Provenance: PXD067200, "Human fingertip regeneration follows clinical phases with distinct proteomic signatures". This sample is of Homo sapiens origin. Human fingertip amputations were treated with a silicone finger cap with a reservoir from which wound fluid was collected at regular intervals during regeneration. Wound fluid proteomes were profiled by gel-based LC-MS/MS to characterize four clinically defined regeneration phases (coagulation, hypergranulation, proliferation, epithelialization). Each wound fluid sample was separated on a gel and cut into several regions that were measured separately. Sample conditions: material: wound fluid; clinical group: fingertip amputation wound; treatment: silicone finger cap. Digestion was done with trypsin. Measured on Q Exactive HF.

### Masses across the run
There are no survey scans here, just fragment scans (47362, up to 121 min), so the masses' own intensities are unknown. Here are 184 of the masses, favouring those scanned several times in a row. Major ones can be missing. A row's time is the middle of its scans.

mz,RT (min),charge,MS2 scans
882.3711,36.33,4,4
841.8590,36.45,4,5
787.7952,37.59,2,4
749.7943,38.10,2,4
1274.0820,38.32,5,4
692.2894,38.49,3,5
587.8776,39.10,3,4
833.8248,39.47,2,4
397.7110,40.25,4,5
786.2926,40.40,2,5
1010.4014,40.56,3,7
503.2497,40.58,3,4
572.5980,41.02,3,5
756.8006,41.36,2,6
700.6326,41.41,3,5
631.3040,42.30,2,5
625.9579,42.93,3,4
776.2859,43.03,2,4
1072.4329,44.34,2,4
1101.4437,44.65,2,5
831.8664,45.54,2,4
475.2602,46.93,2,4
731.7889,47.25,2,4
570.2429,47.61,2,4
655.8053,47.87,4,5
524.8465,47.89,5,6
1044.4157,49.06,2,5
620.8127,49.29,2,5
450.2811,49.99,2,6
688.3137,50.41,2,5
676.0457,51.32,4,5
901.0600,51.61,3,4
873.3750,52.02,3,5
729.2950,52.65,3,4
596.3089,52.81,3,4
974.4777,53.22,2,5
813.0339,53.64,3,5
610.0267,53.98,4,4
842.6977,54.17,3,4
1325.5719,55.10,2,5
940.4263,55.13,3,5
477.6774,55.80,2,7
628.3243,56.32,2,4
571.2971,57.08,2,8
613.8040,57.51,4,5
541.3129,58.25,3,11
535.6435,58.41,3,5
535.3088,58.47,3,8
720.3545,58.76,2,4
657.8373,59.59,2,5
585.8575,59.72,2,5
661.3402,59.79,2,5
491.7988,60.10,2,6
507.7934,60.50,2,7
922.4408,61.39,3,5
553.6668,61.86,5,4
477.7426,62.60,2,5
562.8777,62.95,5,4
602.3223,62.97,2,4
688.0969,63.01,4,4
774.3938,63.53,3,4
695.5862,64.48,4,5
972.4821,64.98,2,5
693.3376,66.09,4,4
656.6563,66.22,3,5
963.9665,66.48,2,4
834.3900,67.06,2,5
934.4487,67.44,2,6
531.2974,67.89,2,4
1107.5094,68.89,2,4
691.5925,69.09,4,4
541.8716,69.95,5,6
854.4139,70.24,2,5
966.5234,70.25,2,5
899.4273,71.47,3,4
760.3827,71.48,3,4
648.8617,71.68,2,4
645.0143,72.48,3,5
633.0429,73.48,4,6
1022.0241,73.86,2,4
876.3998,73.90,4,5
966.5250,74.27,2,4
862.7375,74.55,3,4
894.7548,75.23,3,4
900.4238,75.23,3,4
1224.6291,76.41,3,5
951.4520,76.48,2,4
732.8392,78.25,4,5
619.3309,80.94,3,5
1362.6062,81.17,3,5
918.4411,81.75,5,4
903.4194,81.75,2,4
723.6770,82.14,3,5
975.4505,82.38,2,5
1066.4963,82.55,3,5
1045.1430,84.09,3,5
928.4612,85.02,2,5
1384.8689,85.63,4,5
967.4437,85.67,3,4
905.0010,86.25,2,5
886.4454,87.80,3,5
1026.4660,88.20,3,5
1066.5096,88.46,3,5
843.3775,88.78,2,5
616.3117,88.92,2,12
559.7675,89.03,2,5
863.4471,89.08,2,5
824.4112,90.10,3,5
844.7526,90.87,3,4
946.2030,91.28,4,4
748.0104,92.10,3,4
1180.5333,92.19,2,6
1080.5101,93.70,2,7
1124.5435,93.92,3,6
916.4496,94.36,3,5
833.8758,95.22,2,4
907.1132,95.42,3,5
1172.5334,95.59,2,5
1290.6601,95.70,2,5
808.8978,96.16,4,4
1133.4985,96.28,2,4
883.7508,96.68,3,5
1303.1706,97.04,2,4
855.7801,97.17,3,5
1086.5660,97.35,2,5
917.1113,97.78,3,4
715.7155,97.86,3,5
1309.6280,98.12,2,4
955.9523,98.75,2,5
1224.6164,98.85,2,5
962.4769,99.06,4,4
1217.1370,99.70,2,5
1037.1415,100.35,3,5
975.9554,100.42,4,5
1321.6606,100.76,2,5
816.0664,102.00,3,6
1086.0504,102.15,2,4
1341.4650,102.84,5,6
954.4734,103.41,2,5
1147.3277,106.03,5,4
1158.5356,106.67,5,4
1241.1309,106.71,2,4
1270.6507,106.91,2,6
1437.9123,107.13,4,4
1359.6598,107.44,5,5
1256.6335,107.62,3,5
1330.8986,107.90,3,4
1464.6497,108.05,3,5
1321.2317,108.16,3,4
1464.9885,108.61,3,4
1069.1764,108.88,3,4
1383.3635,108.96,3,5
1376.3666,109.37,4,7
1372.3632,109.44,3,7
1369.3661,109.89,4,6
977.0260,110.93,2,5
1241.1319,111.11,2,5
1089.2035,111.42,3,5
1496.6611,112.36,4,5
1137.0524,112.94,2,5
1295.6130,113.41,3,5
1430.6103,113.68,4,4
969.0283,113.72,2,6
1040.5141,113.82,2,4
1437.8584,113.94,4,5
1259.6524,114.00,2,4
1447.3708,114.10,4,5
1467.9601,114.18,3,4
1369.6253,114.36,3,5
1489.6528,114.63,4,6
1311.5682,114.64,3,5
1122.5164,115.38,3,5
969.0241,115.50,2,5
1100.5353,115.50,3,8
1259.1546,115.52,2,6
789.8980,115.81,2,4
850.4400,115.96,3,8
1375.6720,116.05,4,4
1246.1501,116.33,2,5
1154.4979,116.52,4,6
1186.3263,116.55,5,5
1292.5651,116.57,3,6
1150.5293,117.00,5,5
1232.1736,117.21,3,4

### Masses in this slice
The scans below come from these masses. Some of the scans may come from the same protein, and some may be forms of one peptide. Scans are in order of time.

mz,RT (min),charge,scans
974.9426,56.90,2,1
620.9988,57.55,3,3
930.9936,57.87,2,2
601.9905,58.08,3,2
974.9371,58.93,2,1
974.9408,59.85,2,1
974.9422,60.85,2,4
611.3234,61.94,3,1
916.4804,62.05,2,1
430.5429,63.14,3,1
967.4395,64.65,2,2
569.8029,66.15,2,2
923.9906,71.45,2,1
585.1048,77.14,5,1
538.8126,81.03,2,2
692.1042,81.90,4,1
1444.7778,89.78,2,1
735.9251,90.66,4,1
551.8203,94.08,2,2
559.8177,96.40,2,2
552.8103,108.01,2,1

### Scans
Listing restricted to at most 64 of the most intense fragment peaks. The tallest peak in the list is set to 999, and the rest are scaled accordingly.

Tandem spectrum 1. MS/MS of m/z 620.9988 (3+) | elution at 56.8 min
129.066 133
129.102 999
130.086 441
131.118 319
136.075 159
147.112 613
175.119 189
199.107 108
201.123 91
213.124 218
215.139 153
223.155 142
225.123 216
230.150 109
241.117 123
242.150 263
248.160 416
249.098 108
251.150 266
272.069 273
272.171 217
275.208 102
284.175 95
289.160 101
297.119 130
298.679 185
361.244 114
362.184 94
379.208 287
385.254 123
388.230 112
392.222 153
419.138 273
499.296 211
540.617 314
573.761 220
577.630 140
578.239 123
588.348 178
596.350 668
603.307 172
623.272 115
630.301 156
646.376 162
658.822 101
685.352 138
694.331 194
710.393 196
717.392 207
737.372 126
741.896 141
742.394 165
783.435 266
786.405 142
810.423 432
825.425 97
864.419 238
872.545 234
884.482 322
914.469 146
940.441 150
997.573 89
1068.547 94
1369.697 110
What each peak is: 129.102 y1-H2O, 130.086 y1-NH3, 147.112 y1, 225.123 b2-NH3, 230.150 y2-H2O, 242.150 b2, 248.160 y2, 361.244 y3, 362.184 b3-NH3, 379.208 b3, 392.222 y6²⁺, 540.617 y13³⁺, 646.376 y5, 685.352 y11²⁺, 694.331 b11²⁺, 741.896 y12²⁺, 742.394 y12²⁺+i, 783.435 y6, 810.423 y13²⁺, 864.419 b7, 884.482 y7, 997.573 y8, 1369.697 y11
ID: LQHLENELTHD(cam)IITK
Est. probability: 0.85
Next best: none in contention
Protein: Alpha-1-antitrypsin (SERPINA1, P01009)

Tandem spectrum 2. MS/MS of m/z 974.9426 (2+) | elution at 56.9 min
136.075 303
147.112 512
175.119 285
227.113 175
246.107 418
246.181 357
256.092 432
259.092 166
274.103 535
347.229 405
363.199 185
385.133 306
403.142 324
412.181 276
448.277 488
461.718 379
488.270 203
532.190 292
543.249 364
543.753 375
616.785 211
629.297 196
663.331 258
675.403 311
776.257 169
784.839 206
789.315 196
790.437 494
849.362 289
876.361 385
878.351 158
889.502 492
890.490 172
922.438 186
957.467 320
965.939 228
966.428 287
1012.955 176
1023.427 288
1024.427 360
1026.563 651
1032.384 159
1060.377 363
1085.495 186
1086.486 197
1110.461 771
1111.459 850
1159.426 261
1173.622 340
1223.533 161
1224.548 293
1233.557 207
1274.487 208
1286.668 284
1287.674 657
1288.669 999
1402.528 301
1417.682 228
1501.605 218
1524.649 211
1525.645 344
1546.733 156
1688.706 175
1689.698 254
What each peak is: 147.112 y1, 246.107 a2, 246.181 y2, 256.092 b2-H2O, 259.092 internal-EE, 274.103 b2, 347.229 y3, 385.133 b3-H2O, 403.142 b3, 448.277 y4, 532.190 b4, 675.403 y6, 776.257 b6, 790.437 y7, 889.502 y8, 965.939 prec-H2O²⁺, 966.428 prec-NH3²⁺, 1026.563 y9, 1032.384 a8, 1060.377 b8, 1173.622 y10, 1274.487 b10, 1288.669 y11, 1402.528 b11, 1417.682 y12, 1501.605 b12, 1546.733 y13
ID: D(cam)TEEEDFHVDQVTTVK
Est. probability: 0.55
Next best: (cam)-DTEEEDFHVDQVTTVK, 0.20
Too few site-determining ions to place the modification firmly.
Protein: Alpha-1-antitrypsin (SERPINA1, P01009), if the peptide is right

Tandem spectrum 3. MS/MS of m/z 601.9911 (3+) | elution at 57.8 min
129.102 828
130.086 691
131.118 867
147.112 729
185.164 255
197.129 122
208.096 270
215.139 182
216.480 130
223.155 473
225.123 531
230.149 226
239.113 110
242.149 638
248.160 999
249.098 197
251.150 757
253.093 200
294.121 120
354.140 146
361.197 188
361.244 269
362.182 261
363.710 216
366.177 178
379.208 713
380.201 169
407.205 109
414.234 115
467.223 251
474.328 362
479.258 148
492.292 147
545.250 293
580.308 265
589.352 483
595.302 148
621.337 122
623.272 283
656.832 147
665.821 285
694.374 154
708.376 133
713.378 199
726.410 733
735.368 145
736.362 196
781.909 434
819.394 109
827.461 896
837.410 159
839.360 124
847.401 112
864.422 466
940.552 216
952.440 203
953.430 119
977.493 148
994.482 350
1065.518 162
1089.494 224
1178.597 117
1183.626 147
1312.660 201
Compared with scan 1, this peptide measures about 57.02 Da lighter. The peaks in common include scan 1's b2, b3, b7, y1, y2 and y3. Shifted by that mass, divided by the ion's charge: that scan's b11²⁺ to 665.821, y5 to 589.352, y6 to 726.410, y6²⁺ to 363.710, y7 to 827.461.
What each peak is: 129.102 y1-H2O, 130.086 y1-NH3, 147.112 y1, 197.129 internal-LT-H2O, 215.139 internal-LT, 223.155 internal-HL-CO, 225.123 b2-NH3, 230.149 y2-H2O, 239.113 internal-TH, 242.149 b2, 248.160 y2, 251.150 internal-HL, 253.093 internal-HD, 354.140 internal-THD, 361.197 b3-H2O, 361.244 y3, 362.182 b3-NH3, 363.710 y6²⁺, 366.177 internal-HDI, 379.208 b3, 414.234 y7²⁺, 467.223 internal-LTHD, 474.328 y4, 479.258 internal-HDII, 492.292 b4, 589.352 y5, 621.337 b5, 656.832 y11²⁺, 665.821 b11²⁺, 713.378 y12²⁺, 726.410 y6, 735.368 b6, 781.909 y13²⁺, 827.461 y7, 847.401 b7-NH3, 864.422 b7, 940.552 y8, 977.493 b8, 1183.626 y10, 1312.660 y11
ID: LQHLENELTHDIITK
Est. probability: 0.99
Next best: none in contention
Protein: Alpha-1-antitrypsin (SERPINA1, P01009)

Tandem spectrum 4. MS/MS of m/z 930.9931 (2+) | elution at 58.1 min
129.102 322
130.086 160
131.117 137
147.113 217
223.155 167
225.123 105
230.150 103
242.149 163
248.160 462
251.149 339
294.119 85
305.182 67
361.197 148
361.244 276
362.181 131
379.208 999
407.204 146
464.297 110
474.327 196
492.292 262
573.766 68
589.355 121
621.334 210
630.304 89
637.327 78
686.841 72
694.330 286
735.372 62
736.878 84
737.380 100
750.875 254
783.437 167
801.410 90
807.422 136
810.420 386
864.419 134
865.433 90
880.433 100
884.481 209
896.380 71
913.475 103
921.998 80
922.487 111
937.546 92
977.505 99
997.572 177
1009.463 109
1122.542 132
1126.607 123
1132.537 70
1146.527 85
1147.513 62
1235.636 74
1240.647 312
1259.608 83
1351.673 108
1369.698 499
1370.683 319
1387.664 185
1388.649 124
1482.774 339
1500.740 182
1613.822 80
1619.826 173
Same neutral mass as scan 1, in a different charge state. A modification may sit on another residue here, which would move the fragments between the two sites. Recurring here: that scan's y1, y2, y3, y6, y7, y8, y11 and y13²⁺.
What each peak is: 129.102 y1-H2O, 130.086 y1-NH3, 147.113 y1, 223.155 internal-HL-CO, 225.123 b2-NH3, 230.150 y2-H2O, 242.149 b2, 248.160 y2, 251.149 internal-HL, 361.197 b3-H2O, 361.244 y3, 362.181 b3-NH3, 379.208 b3, 464.297 a4, 474.327 y4, 492.292 b4, 589.355 y5, 621.334 b5, 694.330 b11²⁺, 735.372 b6, 750.875 b12²⁺, 783.437 y6, 801.410 y13-H2O²⁺, 807.422 b13²⁺, 810.420 y13²⁺, 864.419 b7, 884.481 y7, 921.998 prec-H2O²⁺, 922.487 prec-NH3²⁺, 977.505 b8, 997.572 y8, 1126.607 y9, 1240.647 y10, 1351.673 y11-H2O, 1369.698 y11, 1387.664 b11, 1482.774 y12, 1500.740 b12, 1613.822 b13, 1619.826 y13
ID: LQHLENELTH(cam)DIITK
Est. probability: 0.85
Next best: none in contention
Protein: Alpha-1-antitrypsin (SERPINA1, P01009)

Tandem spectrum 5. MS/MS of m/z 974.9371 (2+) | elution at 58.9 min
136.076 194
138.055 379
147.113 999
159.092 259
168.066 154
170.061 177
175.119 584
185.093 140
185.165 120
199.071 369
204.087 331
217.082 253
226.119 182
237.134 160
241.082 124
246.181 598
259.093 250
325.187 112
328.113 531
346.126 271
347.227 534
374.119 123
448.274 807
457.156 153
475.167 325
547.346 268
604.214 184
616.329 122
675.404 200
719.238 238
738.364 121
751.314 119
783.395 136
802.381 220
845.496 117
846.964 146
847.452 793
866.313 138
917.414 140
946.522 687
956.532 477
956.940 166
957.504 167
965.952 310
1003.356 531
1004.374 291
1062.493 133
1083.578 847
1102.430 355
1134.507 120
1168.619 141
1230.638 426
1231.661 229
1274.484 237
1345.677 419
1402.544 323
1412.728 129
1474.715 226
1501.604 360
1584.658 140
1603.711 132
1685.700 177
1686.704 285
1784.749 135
What each peak is: 147.113 y1, 199.071 b2-H2O, 217.082 b2, 237.134 internal-HV, 241.082 internal-EE-H2O, 246.181 y2, 259.093 internal-EE, 328.113 b3-H2O, 346.126 b3, 347.227 y3, 374.119 internal-EED, 448.274 y4, 457.156 b4-H2O, 475.167 b4, 547.346 y5, 604.214 b5, 675.404 y6, 719.238 b6, 751.314 b12²⁺, 802.381 y13²⁺, 847.452 y7, 866.313 b7, 917.414 y15²⁺, 946.522 y8, 965.952 prec-H2O²⁺, 1003.356 b8, 1083.578 y9, 1102.430 b9, 1230.638 y10, 1274.484 b10, 1345.677 y11, 1402.544 b11, 1474.715 y12, 1501.604 b12, 1584.658 b13-H2O, 1685.700 b14-H2O, 1686.704 b14-H2O+i, 1784.749 b15-H2O
ID: DTEEEDFHVD(cam)QVTTVK
Est. probability: 0.90
Next best: none in contention
Protein: Alpha-1-antitrypsin (SERPINA1, P01009)

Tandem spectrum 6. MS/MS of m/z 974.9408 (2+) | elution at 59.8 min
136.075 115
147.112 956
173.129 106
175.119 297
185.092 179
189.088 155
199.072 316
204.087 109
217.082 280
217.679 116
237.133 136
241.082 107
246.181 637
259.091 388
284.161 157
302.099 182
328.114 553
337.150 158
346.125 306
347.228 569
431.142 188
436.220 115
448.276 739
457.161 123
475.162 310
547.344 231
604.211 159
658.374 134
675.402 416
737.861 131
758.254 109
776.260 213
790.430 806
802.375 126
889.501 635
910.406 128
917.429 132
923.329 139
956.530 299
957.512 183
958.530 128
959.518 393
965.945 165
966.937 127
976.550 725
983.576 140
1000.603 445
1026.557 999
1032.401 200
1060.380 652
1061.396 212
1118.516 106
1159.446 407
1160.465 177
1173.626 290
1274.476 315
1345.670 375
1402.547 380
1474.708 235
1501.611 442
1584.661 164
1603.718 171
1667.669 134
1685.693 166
The same precursor as scan 5. A modification may sit on another residue here, which would move the fragments between the two sites. Shared peaks include that scan's y3, y4, y5, y6, y11, y12, y13²⁺ and y15²⁺.
What each peak is: 147.112 y1, 189.088 a2, 199.072 b2-H2O, 217.082 b2, 237.133 internal-HV, 241.082 internal-EE-H2O, 246.181 y2, 259.091 internal-EE, 302.099 internal-ED(cam), 328.114 b3-H2O, 346.125 b3, 347.228 y3, 431.142 internal-EED(cam), 448.276 y4, 457.161 b4-H2O, 475.162 b4, 547.344 y5, 604.211 b5, 658.374 y6-NH3, 675.402 y6, 737.861 y12²⁺, 758.254 b6-H2O, 776.260 b6, 790.430 y7, 802.375 y13²⁺, 889.501 y8, 917.429 y15²⁺, 923.329 b7, 965.945 prec-H2O²⁺, 1026.557 y9, 1060.380 b8, 1159.446 b9, 1173.626 y10, 1274.476 b10, 1345.670 y11, 1402.547 b11, 1474.708 y12, 1501.611 b12, 1584.661 b13-H2O, 1685.693 b14-H2O
ID: DTEEED(cam)FHVDQVTTVK
Est. probability: 0.90
Next best: none in contention
Protein: Alpha-1-antitrypsin (SERPINA1, P01009)

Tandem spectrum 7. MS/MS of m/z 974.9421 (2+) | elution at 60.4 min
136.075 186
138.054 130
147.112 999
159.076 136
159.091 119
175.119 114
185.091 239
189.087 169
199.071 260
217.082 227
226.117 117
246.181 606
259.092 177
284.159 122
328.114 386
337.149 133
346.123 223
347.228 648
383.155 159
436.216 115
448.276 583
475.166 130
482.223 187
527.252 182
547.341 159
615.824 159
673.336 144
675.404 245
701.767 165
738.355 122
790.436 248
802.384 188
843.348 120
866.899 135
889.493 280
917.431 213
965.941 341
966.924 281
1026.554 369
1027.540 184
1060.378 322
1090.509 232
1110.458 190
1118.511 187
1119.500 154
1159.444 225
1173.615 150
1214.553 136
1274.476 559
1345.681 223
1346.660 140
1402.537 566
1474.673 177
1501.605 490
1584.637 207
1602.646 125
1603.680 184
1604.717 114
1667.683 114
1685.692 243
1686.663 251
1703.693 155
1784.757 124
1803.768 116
The same precursor as scan 6. Recurring here: scan 6's y6, y7, y8, y9, y10, y11, y13²⁺ and y15²⁺.
What each peak is: 147.112 y1, 189.087 a2, 199.071 b2-H2O, 217.082 b2, 246.181 y2, 259.092 internal-EE, 328.114 b3-H2O, 346.123 b3, 347.228 y3, 448.276 y4, 475.166 b4, 547.341 y5, 673.336 y11²⁺, 675.404 y6, 701.767 b11²⁺, 790.436 y7, 802.384 y13²⁺, 843.348 b14-H2O²⁺, 866.899 y14²⁺, 889.493 y8, 917.431 y15²⁺, 965.941 prec-H2O²⁺, 1026.554 y9, 1060.378 b8, 1159.444 b9, 1173.615 y10, 1274.476 b10, 1345.681 y11, 1402.537 b11, 1501.605 b12, 1584.637 b13-H2O, 1602.646 b13, 1685.692 b14-H2O, 1686.663 b14-NH3, 1703.693 b14, 1784.757 b15-H2O
ID: DTEEED(cam)FHVDQVTTVK
Est. probability: 0.70
Next best: none in contention
Protein: Alpha-1-antitrypsin (SERPINA1, P01009), if the peptide is right

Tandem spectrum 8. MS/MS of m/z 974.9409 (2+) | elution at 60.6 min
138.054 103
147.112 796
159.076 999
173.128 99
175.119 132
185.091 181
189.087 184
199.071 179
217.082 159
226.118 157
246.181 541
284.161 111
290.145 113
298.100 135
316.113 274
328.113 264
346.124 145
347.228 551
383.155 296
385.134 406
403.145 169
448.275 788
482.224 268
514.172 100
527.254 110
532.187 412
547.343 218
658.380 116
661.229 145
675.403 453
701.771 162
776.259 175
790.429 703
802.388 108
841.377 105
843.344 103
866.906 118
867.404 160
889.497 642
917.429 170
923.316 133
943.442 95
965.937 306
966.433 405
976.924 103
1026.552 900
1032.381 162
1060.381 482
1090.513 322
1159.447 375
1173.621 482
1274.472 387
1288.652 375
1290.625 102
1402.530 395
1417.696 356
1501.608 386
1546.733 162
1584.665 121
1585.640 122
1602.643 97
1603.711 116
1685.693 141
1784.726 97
The same precursor as scan 6. A modification may sit on another residue here, which would move the fragments between the two sites. Recurring here: that scan's y4, y5, y6, y7, y8, y9, y10 and y15²⁺.
What each peak is: 147.112 y1, 189.087 a2, 199.071 b2-H2O, 217.082 b2, 246.181 y2, 298.100 internal-E(cam)E-H2O, 316.113 internal-E(cam)E, 347.228 y3, 385.134 b3-H2O, 403.145 b3, 448.275 y4, 514.172 b4-H2O, 532.187 b4, 547.343 y5, 658.380 y6-NH3, 661.229 b5, 675.403 y6, 701.771 b11²⁺, 776.259 b6, 790.429 y7, 843.344 b14-H2O²⁺, 866.906 y14²⁺, 867.404 y14²⁺+i, 889.497 y8, 917.429 y15²⁺, 923.316 b7, 965.937 prec-H2O²⁺, 966.433 prec-NH3²⁺, 1026.552 y9, 1032.381 a8, 1060.381 b8, 1159.447 b9, 1173.621 y10, 1274.472 b10, 1288.652 y11, 1402.530 b11, 1417.696 y12, 1501.608 b12, 1546.733 y13, 1585.640 b13-NH3, 1602.643 b13, 1685.693 b14-H2O
ID: DTE(cam)EEDFHVDQVTTVK
Est. probability: 0.65
Next best: DTEE(cam)EDFHVDQVTTVK, 0.10
Too few site-determining ions to place the modification firmly.
Protein: Alpha-1-antitrypsin (SERPINA1, P01009), if the peptide is right

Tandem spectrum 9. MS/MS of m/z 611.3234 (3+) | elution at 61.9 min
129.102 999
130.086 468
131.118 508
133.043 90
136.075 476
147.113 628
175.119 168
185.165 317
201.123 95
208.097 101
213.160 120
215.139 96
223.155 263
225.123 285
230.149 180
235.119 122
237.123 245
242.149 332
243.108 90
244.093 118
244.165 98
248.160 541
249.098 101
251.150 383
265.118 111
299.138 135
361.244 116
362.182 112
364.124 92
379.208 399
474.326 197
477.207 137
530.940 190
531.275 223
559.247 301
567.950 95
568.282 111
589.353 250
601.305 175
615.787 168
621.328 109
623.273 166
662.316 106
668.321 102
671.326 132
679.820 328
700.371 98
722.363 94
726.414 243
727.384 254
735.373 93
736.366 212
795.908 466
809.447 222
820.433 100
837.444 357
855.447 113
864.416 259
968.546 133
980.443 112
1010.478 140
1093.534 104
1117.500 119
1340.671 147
Against scan 3, this peptide measures about 28.00 Da heavier. Recurring here: scan 3's b6, b7, y1, y2, y3, y4, y5 and y6. Moved by the same mass, divided by the ion's charge: scan 3's b11²⁺ to 679.820, y7 to 855.447, y8 to 968.546, y11 to 1340.671, y12²⁺ to 727.384.
What each peak is: 129.102 y1-H2O, 130.086 y1-NH3, 147.113 y1, 215.139 internal-IT, 223.155 internal-HL-CO, 225.123 b2-NH3, 230.149 y2-H2O, 242.149 b2, 244.093 internal-EN, 248.160 y2, 251.150 internal-HL, 361.244 y3, 362.182 b3-NH3, 379.208 b3, 474.326 y4, 530.940 y13³⁺, 531.275 y13³⁺+i, 589.353 y5, 621.328 b5, 662.316 y11-NH3²⁺, 679.820 b11²⁺, 726.414 y6, 727.384 y12²⁺, 735.373 b6, 736.366 b12²⁺, 795.908 y13²⁺, 837.444 y7-H2O, 855.447 y7, 864.416 b7, 968.546 y8, 1340.671 y11
ID: LQHLENELT(fo)HDIITK
Est. probability: 0.90
Next best: none in contention
Protein: Alpha-1-antitrypsin (SERPINA1, P01009)

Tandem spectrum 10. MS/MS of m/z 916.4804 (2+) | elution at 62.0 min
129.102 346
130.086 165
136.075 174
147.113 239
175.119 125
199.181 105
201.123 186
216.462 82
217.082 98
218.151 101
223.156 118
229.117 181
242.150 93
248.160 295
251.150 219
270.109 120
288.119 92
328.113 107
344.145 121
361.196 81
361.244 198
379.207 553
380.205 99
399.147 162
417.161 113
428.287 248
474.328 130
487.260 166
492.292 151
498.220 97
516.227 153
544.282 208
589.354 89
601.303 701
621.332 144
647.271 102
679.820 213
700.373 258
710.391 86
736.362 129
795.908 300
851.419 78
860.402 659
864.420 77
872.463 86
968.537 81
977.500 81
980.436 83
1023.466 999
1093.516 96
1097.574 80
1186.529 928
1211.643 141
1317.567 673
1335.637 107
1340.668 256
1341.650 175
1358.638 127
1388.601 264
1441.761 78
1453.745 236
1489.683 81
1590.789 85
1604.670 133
Same neutral mass as scan 9, at another charge and at about the same time. Shared peaks include that scan's y1, y2, y3, y4, y5, y8, y11 and y13²⁺.
What each peak is: 129.102 y1-H2O, 130.086 y1-NH3, 147.113 y1, 242.150 b2, 248.160 y2, 361.196 b3-H2O, 361.244 y3, 379.207 b3, 474.328 y4, 492.292 b4, 589.354 y5, 621.332 b5, 679.820 b11²⁺, 736.362 b12²⁺, 795.908 y13²⁺, 851.419 y14-NH3²⁺, 864.420 b7, 968.537 y8, 977.500 b8, 1097.574 y9, 1340.668 y11, 1358.638 b11, 1453.745 y12
ID: LQHLENELT(fo)HDIITK
Est. probability: 0.90
Next best: none in contention
Protein: Alpha-1-antitrypsin (SERPINA1, P01009)

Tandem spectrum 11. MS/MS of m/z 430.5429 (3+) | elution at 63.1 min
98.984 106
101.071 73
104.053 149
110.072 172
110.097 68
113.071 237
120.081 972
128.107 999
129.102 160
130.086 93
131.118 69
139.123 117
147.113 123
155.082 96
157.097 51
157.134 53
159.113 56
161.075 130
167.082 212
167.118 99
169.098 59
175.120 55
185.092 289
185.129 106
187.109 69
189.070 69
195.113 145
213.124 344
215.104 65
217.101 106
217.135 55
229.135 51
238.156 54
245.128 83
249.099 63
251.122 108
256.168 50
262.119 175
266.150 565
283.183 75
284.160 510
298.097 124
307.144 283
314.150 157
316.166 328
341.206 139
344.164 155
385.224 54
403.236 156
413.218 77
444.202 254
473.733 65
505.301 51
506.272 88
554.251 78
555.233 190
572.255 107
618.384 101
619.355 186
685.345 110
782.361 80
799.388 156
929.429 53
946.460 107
What each peak is: 101.071 imm Q, 104.053 imm M, 110.072 imm H, 120.081 imm F, 128.107 a1, 129.102 y1-H2O, 130.086 y1-NH3, 147.113 y1, 161.075 internal-GM-CO, 185.129 a2, 189.070 internal-GM, 195.113 b2-H2O, 213.124 b2, 262.119 internal-FN, 298.097 internal-HC(cam), 307.144 y2, 316.166 a3, 344.164 b3, 444.202 y3, 473.733 y7²⁺, 554.251 y4-H2O, 555.233 y4-NH3, 572.255 y4, 685.345 y5, 782.361 y6-NH3, 799.388 y6, 929.429 y7-NH3, 946.460 y7
ID: (ac)-LGMFNIQHC(cam)K
Est. probability: 0.85
Next best: none in contention
Protein: Alpha-1-antitrypsin (SERPINA1, P01009)

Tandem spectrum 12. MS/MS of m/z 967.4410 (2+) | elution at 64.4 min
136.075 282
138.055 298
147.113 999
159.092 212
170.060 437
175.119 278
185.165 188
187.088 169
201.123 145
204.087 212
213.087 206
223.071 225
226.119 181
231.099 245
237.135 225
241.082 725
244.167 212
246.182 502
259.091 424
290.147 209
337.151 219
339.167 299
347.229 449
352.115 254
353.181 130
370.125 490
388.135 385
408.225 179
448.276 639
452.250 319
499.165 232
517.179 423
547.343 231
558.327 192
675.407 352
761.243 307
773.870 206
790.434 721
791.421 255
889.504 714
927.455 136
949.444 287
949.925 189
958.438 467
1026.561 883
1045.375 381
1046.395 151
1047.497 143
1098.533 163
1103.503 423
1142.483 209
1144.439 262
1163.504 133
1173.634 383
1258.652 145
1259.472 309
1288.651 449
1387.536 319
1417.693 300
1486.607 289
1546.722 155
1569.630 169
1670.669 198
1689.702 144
Against scan 5, this peptide measures about 14.99 Da lighter. Shared peaks include scan 5's y1, y2, y3, y4, y5 and y6. Moved by the same mass: scan 5's b10 to 1259.472, b11 to 1387.536, b12 to 1486.607.
What each peak is: 147.113 y1, 201.123 internal-VT, 231.099 a2, 237.135 internal-HV, 241.082 b2-H2O, 246.182 y2, 259.091 b2, 347.229 y3, 370.125 b3-H2O, 388.135 b3, 448.276 y4, 499.165 b4-H2O, 517.179 b4, 547.343 y5, 675.407 y6, 761.243 b6, 773.870 y13²⁺, 790.434 y7, 889.504 y8, 958.438 prec-H2O²⁺, 1026.561 y9, 1045.375 b8, 1144.439 b9, 1173.634 y10, 1259.472 b10, 1288.651 y11, 1387.536 b11, 1417.693 y12, 1486.607 b12, 1546.722 y13, 1569.630 b13-H2O, 1670.669 b14-H2O
ID: (ac)-DTEEEDFHVDQVTTVK
Est. probability: 0.70
Next best: none in contention
Protein: Alpha-1-antitrypsin (SERPINA1, P01009), if the peptide is right

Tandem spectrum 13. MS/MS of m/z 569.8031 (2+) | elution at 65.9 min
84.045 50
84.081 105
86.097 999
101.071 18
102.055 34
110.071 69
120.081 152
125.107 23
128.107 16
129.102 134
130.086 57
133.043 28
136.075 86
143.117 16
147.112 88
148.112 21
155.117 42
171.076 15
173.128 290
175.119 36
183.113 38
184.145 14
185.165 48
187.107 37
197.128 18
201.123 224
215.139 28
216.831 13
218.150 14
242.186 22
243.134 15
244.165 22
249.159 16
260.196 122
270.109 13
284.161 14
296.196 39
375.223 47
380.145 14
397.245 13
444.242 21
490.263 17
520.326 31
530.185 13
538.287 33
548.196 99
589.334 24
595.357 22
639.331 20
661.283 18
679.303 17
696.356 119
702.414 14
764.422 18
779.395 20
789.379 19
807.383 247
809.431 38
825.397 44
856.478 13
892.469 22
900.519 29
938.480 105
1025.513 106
What each peak is: 84.081 imm K-NH3, 86.097 imm L/I, 129.102 y1-H2O, 130.086 y1-NH3, 136.075 imm Y, 147.112 y1, 173.128 a2, 183.113 b2-H2O, 201.123 b2, 215.139 internal-IT(fo)-CO, 242.186 y2-H2O, 243.134 internal-IT(fo), 260.196 y2, 296.196 b3-H2O, 375.223 y3, 380.145 internal-TYD, 538.287 y4, 639.331 y5, 696.356 y6, 807.383 y7-H2O, 825.397 y7, 938.480 y8, 1025.513 y9
ID: LSIT(fo)GTYDLK
Est. probability: 0.90
Next best: none in contention
Protein: Alpha-1-antitrypsin (SERPINA1, P01009)

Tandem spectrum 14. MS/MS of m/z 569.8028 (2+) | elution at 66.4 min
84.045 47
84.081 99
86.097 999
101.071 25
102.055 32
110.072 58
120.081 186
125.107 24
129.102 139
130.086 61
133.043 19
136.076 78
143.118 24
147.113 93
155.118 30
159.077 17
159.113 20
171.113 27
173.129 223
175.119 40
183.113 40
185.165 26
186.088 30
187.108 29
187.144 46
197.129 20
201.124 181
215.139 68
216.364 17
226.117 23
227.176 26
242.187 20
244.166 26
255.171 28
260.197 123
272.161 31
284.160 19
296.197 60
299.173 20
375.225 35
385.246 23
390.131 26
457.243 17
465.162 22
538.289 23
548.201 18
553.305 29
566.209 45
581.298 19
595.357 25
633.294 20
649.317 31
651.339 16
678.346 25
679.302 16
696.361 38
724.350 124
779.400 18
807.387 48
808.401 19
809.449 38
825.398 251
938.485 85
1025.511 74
Same precursor as scan 13. A modification may sit on another residue here, which would move the fragments between the two sites. Recurring here: that scan's b2, y1, y2, y3, y4, y7, y8 and y9.
What each peak is: 84.081 imm K-NH3, 86.097 imm L/I, 129.102 y1-H2O, 130.086 y1-NH3, 136.076 imm Y, 147.113 y1, 159.077 internal-TG, 173.129 a2, 183.113 b2-H2O, 187.144 internal-IT-CO, 197.129 internal-IT-H2O, 201.124 b2, 215.139 internal-IT, 242.187 y2-H2O, 260.197 y2, 272.161 internal-ITG, 296.197 b3-H2O, 375.225 y3, 465.162 internal-GT(fo)YD, 538.289 y4, 649.317 y5-H2O, 724.350 y6, 807.387 y7-H2O, 825.398 y7, 938.485 y8, 1025.511 y9
ID: LSITGT(fo)YDLK
Est. probability: 0.65
Next best: LSIT(fo)GTYDLK, 0.25
Too few site-determining ions to place the modification firmly.
Protein: Alpha-1-antitrypsin (SERPINA1, P01009)

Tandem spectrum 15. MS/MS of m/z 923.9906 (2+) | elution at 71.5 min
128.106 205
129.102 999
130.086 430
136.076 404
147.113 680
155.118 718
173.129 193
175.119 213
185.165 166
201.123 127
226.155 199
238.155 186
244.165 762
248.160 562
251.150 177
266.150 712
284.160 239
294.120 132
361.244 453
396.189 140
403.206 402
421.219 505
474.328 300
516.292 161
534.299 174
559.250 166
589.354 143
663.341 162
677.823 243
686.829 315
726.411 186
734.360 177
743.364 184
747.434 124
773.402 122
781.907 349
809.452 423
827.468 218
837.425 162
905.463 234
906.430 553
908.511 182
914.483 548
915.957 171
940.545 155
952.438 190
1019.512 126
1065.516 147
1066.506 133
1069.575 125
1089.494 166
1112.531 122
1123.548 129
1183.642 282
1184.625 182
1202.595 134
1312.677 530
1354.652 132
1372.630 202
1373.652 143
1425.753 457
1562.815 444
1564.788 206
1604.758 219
Against scan 4, the neutral mass is about 14.01 Da lighter. Shared peaks include scan 4's y1, y2, y3, y4 and y5. Shifted by that mass: scan 4's b11 to 1373.652.
What each peak is: 129.102 a1, 130.086 y1-NH3, 147.113 y1, 248.160 y2, 361.244 y3, 474.328 y4, 589.354 y5, 726.411 y6, 773.402 y13-NH3²⁺, 781.907 y13²⁺, 809.452 y7-H2O, 827.468 y7, 837.425 y14-NH3²⁺, 940.545 y8, 1069.575 y9, 1183.642 y10, 1312.677 y11, 1373.652 b11, 1425.753 y12, 1562.815 y13
ID: (carb)-LQHLENELTHDIITK
Est. probability: 0.85
Next best: none in contention
Protein: Alpha-1-antitrypsin (SERPINA1, P01009)

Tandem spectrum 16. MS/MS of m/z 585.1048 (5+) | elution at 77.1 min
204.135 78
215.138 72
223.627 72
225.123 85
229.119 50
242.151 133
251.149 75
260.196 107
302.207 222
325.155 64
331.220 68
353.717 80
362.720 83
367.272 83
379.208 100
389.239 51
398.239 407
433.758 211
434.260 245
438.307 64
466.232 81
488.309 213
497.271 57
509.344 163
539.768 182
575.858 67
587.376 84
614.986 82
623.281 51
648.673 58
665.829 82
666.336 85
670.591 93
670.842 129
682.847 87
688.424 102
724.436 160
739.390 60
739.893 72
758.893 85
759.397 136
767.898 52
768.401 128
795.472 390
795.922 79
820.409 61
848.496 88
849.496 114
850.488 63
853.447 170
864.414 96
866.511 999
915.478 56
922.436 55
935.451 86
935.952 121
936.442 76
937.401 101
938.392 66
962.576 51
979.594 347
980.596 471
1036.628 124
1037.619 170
What each peak is: 223.627 y3²⁺, 225.123 b2-NH3, 242.151 b2, 331.220 y2, 379.208 b3, 466.232 y7²⁺, 539.768 y8²⁺, 665.829 b11²⁺, 666.336 b11²⁺+i, 739.893 y11²⁺, 820.409 b14-H2O²⁺, 864.414 b7
ID: LQHLENELTHDIITK(cm)FLENEDRR
Est. probability: 0.35
Next best: none in contention
Protein: Alpha-1-antitrypsin (SERPINA1, P01009), if the peptide is right

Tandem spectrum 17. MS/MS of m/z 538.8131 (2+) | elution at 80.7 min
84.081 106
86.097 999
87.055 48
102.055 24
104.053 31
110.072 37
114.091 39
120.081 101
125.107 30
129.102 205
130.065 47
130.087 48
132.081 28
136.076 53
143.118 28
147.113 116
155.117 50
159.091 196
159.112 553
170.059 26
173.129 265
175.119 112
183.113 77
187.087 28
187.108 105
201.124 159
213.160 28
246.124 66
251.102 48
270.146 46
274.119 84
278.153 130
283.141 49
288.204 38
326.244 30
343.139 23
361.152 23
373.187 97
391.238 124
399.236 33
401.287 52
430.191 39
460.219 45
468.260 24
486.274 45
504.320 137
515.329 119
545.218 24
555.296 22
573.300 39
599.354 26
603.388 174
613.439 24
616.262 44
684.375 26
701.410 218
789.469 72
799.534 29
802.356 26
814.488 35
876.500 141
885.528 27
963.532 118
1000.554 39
What each peak is: 84.081 imm K-NH3, 86.097 imm L/I, 104.053 imm M, 129.102 y1-H2O, 130.087 y1-NH3, 147.113 y1, 159.091 imm W, 173.129 a2, 183.113 b2-H2O, 201.124 b2, 213.160 internal-VL, 246.124 internal-SW-CO, 270.146 b3-H2O, 274.119 internal-SW, 278.153 y2, 326.244 internal-VLL, 343.139 internal-SSW-H2O, 361.152 internal-SSW, 373.187 internal-SWV, 391.238 y3, 399.236 internal-WVL, 460.219 internal-SSWV, 486.274 internal-SWVL, 504.320 y4, 555.296 b5-H2O, 573.300 b5, 603.388 y5, 789.469 y6, 876.500 y7, 963.532 y8
ID: LSSWVLLMK
Est. probability: 0.99
Next best: none in contention
Protein: Alpha-1-antitrypsin (SERPINA1, P01009)

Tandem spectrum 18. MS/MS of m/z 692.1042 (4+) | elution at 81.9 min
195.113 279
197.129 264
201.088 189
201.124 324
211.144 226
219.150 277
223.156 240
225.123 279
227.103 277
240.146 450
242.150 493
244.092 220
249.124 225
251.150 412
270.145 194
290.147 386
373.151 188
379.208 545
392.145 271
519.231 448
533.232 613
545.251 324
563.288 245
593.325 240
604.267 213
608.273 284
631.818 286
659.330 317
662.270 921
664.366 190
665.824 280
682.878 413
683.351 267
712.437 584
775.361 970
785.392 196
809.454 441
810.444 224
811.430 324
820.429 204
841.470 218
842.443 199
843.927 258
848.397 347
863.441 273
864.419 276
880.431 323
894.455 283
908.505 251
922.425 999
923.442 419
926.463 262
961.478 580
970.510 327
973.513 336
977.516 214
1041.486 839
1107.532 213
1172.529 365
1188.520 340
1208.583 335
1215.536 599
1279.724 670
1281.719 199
What each peak is: 225.123 b2-NH3, 242.150 b2, 290.147 y2, 379.208 b3, 533.232 y4, 563.288 y13³⁺, 631.818 y20⁴⁺, 662.270 y5, 665.824 b11²⁺, 775.361 y6, 820.429 b14-H2O²⁺, 864.419 b7, 922.425 y7, 977.516 b8
ID: LQHLENELTHDIITK(cm)FLENEDR
Est. probability: 0.35
Next best: none in contention
Protein: Alpha-1-antitrypsin (SERPINA1, P01009), if the peptide is right

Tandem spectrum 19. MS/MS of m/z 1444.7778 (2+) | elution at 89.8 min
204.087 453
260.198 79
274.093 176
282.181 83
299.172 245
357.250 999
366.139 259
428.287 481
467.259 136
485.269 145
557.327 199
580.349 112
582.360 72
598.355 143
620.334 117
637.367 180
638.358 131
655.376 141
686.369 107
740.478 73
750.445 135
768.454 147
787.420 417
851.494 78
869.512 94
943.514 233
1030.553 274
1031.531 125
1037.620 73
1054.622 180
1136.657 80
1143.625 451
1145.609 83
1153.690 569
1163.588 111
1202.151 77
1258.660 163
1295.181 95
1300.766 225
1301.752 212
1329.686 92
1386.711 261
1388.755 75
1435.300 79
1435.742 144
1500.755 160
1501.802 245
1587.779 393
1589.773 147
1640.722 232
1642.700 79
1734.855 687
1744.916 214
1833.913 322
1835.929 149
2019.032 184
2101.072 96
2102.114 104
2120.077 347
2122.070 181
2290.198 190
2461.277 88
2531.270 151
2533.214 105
What each peak is: 260.198 y2, 282.181 b3-H2O, 299.172 internal-LGQ, 357.250 y3, 428.287 y4, 467.259 b5-H2O, 485.269 b5, 557.327 y5, 580.349 b6-H2O, 598.355 b6, 637.367 b7-H2O, 638.358 b7-NH3, 655.376 b7, 686.369 y6, 750.445 b8-H2O, 768.454 b8, 787.420 y7, 851.494 b9-H2O, 869.512 b9, 943.514 y9, 1030.553 y10, 1136.657 b11-H2O, 1143.625 y11, 1258.660 y12, 1295.181 y25²⁺, 1301.752 b12, 1329.686 y13, 1386.711 y14, 1388.755 b13, 1435.742 prec-H2O²⁺, 1500.755 y15, 1587.779 y16, 1734.855 y17, 1833.913 y18, 2102.114 b21, 2461.277 b24
ID: SVLGQLGITK(cm)VFSNGADLSGVTEEAPLK
Est. probability: 0.75
Next best: none in contention
Protein: Alpha-1-antitrypsin (SERPINA1, P01009), if the peptide is right

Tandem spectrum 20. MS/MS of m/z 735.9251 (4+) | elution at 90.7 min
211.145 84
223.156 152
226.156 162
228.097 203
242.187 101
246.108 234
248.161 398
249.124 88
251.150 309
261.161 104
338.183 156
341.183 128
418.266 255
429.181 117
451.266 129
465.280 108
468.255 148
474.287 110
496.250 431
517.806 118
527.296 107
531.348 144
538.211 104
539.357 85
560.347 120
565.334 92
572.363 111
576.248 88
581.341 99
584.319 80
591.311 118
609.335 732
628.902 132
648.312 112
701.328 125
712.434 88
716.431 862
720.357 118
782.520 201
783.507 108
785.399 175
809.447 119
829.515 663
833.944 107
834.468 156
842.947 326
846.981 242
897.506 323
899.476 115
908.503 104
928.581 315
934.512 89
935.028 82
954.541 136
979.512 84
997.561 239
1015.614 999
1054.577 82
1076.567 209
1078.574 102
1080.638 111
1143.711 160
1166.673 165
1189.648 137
What each peak is: 211.145 internal-LP, 223.156 internal-LH-CO, 226.156 internal-PK, 228.097 b3-H2O, 242.187 internal-KL, 246.108 b3, 248.161 y2, 251.150 internal-LH, 338.183 internal-SLH, 341.183 b4-H2O, 418.266 y4, 451.266 internal-SLHL, 465.280 b9-H2O²⁺, 468.255 a5, 474.287 b9²⁺, 496.250 b5, 517.806 b10²⁺, 531.348 y5, 539.357 internal-PKLSI, 565.334 b11-H2O²⁺, 572.363 y11²⁺, 581.341 a6, 609.335 b6, 628.902 y12²⁺, 716.431 y7, 829.515 y8, 833.944 b16-H2O²⁺, 842.947 b16²⁺, 846.981 y16²⁺, 897.506 y17²⁺, 928.581 y9, 954.541 b18-H2O²⁺, 997.561 y19²⁺, 1015.614 y10, 1143.711 y11, 1166.673 y22²⁺
ID: SASLHLPKLSITGTYDLKSVLGQLGITK
Est. probability: 0.99
Next best: none in contention
Protein: Alpha-1-antitrypsin (SERPINA1, P01009)

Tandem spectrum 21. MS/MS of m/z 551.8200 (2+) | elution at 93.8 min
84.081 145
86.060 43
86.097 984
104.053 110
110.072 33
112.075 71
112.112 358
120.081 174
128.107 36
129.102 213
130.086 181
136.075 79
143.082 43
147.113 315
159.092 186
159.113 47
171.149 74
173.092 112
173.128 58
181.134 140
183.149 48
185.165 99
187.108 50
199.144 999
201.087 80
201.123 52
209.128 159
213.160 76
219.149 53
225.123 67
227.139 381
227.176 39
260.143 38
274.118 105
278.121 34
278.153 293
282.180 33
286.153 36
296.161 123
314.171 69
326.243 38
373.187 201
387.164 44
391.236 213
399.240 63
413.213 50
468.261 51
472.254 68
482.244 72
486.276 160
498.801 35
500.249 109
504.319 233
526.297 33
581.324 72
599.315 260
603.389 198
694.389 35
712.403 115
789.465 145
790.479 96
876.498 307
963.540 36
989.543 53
Relative to scan 17, the neutral mass is about 26.01 Da heavier. The peaks in common include that scan's y1, y2, y3, y4, y5, y6, y7 and y8. Shifted by that mass: that scan's b2 to 227.139, b5 to 599.315.
What each peak is: 84.081 imm K-NH3, 86.097 imm L/I, 104.053 imm M, 112.112 a1, 129.102 y1-H2O, 130.086 y1-NH3, 147.113 y1, 159.092 imm W, 185.165 internal-VL-CO, 199.144 a2, 209.128 b2-H2O, 213.160 internal-VL, 227.139 b2, 227.176 internal-LL, 260.143 y2-H2O, 274.118 internal-SW, 278.153 y2, 286.153 internal-WV, 296.161 b3-H2O, 314.171 b3, 326.243 internal-VLL, 373.187 internal-SWV, 391.236 y3, 399.240 internal-WVL, 472.254 a4, 482.244 b4-H2O, 500.249 b4, 504.319 y4, 599.315 b5, 603.389 y5, 694.389 b6-H2O, 712.403 b6, 789.465 y6, 876.498 y7, 963.540 y8
ID: (+26)-LSSWVLLMK
Est. probability: 0.85
Next best: none in contention
Protein: Alpha-1-antitrypsin (SERPINA1, P01009)

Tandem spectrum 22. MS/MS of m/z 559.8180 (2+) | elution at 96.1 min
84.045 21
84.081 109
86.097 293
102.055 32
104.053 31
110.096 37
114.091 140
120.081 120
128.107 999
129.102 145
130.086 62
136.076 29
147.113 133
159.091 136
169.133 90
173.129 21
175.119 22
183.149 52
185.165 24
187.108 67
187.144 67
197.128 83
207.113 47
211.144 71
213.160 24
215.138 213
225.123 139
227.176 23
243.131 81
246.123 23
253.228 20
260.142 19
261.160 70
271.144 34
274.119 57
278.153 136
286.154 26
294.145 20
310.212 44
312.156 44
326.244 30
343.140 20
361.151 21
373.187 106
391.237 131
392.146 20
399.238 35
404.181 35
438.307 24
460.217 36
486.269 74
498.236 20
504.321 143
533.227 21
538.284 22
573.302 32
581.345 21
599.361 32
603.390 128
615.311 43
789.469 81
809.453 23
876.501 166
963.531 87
Relative to scan 17, this peptide measures about 42.01 Da heavier. Recurring here: that scan's y1, y2, y3, y4, y5, y6, y7 and y8. Moved by the same mass: that scan's b2 to 243.131, b5 to 615.311.
What each peak is: 84.081 imm K-NH3, 86.097 imm L/I, 104.053 imm M, 128.107 a1, 129.102 y1-H2O, 130.086 y1-NH3, 147.113 y1, 159.091 imm W, 185.165 internal-VL-CO, 213.160 internal-VL, 215.138 a2, 225.123 b2-H2O, 227.176 internal-LL, 243.131 b2, 246.123 internal-SW-CO, 260.142 y2-H2O, 274.119 internal-SW, 278.153 y2, 286.154 internal-WV, 312.156 b3-H2O, 326.244 internal-VLL, 343.140 internal-SSW-H2O, 361.151 internal-SSW, 373.187 internal-SWV, 391.237 y3, 399.238 internal-WVL, 460.217 internal-SSWV, 486.269 internal-SWVL, 498.236 b4-H2O, 504.321 y4, 603.390 y5, 615.311 b5, 789.469 y6, 876.501 y7, 963.531 y8
ID: (ac)-LSSWVLLMK
Est. probability: 0.90
Next best: none in contention
Protein: Alpha-1-antitrypsin (SERPINA1, P01009)

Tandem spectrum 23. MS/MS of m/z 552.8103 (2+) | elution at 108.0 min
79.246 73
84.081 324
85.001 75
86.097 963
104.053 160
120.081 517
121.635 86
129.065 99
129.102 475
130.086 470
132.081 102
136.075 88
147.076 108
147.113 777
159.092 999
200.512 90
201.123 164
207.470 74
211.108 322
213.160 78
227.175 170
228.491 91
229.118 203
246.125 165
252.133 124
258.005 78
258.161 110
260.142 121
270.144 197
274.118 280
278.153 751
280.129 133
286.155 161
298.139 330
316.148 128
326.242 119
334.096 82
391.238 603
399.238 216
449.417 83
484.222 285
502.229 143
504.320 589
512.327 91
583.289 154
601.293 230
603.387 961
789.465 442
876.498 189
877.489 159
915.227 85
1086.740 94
Against scan 17, the neutral mass is about 27.99 Da heavier. The peaks in common include scan 17's y1, y2, y3, y4, y5, y6 and y7. Moved by the same mass: scan 17's b2 to 229.118, b5 to 601.293.
What each peak is: 84.081 imm K-NH3, 86.097 imm L/I, 104.053 imm M, 129.102 y1-H2O, 130.086 y1-NH3, 147.113 y1, 159.092 imm W, 201.123 a2, 211.108 b2-H2O, 213.160 internal-VL, 227.175 internal-LL, 229.118 b2, 246.125 internal-SW-CO, 258.161 internal-WV-CO, 260.142 y2-H2O, 274.118 internal-SW, 278.153 y2, 286.155 internal-WV, 298.139 b3-H2O, 316.148 b3, 326.242 internal-VLL, 391.238 y3, 399.238 internal-WVL, 484.222 b4-H2O, 502.229 b4, 504.320 y4, 583.289 b5-H2O, 601.293 b5, 603.387 y5, 789.465 y6, 876.498 y7
ID: (fo)-LSSWVLLMK
Est. probability: 0.85
Next best: none in contention
Protein: Alpha-1-antitrypsin (SERPINA1, P01009)

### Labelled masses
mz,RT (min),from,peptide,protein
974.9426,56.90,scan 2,D(cam)TEEEDFHVDQVTTVK (uncertain),"SERPINA1, if the peptide is right"
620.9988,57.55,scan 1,LQHLENELTHD(cam)IITK,SERPINA1
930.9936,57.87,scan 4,LQHLENELTH(cam)DIITK,SERPINA1
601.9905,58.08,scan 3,LQHLENELTHDIITK,SERPINA1
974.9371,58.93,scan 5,DTEEEDFHVD(cam)QVTTVK,SERPINA1
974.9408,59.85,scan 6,DTEEED(cam)FHVDQVTTVK,SERPINA1
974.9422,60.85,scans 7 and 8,DTEEED(cam)FHVDQVTTVK (uncertain),"SERPINA1, if the peptide is right"
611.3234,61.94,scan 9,LQHLENELT(fo)HDIITK,SERPINA1
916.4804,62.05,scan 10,LQHLENELT(fo)HDIITK,SERPINA1
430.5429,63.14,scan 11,(ac)-LGMFNIQHC(cam)K,SERPINA1
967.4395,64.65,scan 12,(ac)-DTEEEDFHVDQVTTVK (uncertain),"SERPINA1, if the peptide is right"
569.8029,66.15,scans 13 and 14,LSIT(fo)GTYDLK,SERPINA1
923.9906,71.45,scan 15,(carb)-LQHLENELTHDIITK,SERPINA1
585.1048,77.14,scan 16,LQHLENELTHDIITK(cm)FLENEDRR (only a guess),"SERPINA1, if the peptide is right"
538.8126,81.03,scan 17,LSSWVLLMK,SERPINA1
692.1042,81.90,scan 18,LQHLENELTHDIITK(cm)FLENEDR (only a guess),"SERPINA1, if the peptide is right"
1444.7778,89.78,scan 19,SVLGQLGITK(cm)VFSNGADLSGVTEEAPLK (uncertain),"SERPINA1, if the peptide is right"
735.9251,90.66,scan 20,SASLHLPKLSITGTYDLKSVLGQLGITK,SERPINA1
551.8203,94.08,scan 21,(+26)-LSSWVLLMK,SERPINA1
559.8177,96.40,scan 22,(ac)-LSSWVLLMK,SERPINA1
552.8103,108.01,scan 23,(fo)-LSSWVLLMK,SERPINA1

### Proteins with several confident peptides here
- Scans 1, 3, 4, 5, 6, 9, 10, 11, 13, 14, 15, 17, 20, 21, 22 and 23: 6 peptides of Alpha-1-antitrypsin (SERPINA1, P01009). These scans cover residues 226-241, 248-257, 259-267, 284-298 and 307-334 of its 418 residues. Scans 2, 7, 8, 12, 16, 18 and 19 may belong here too.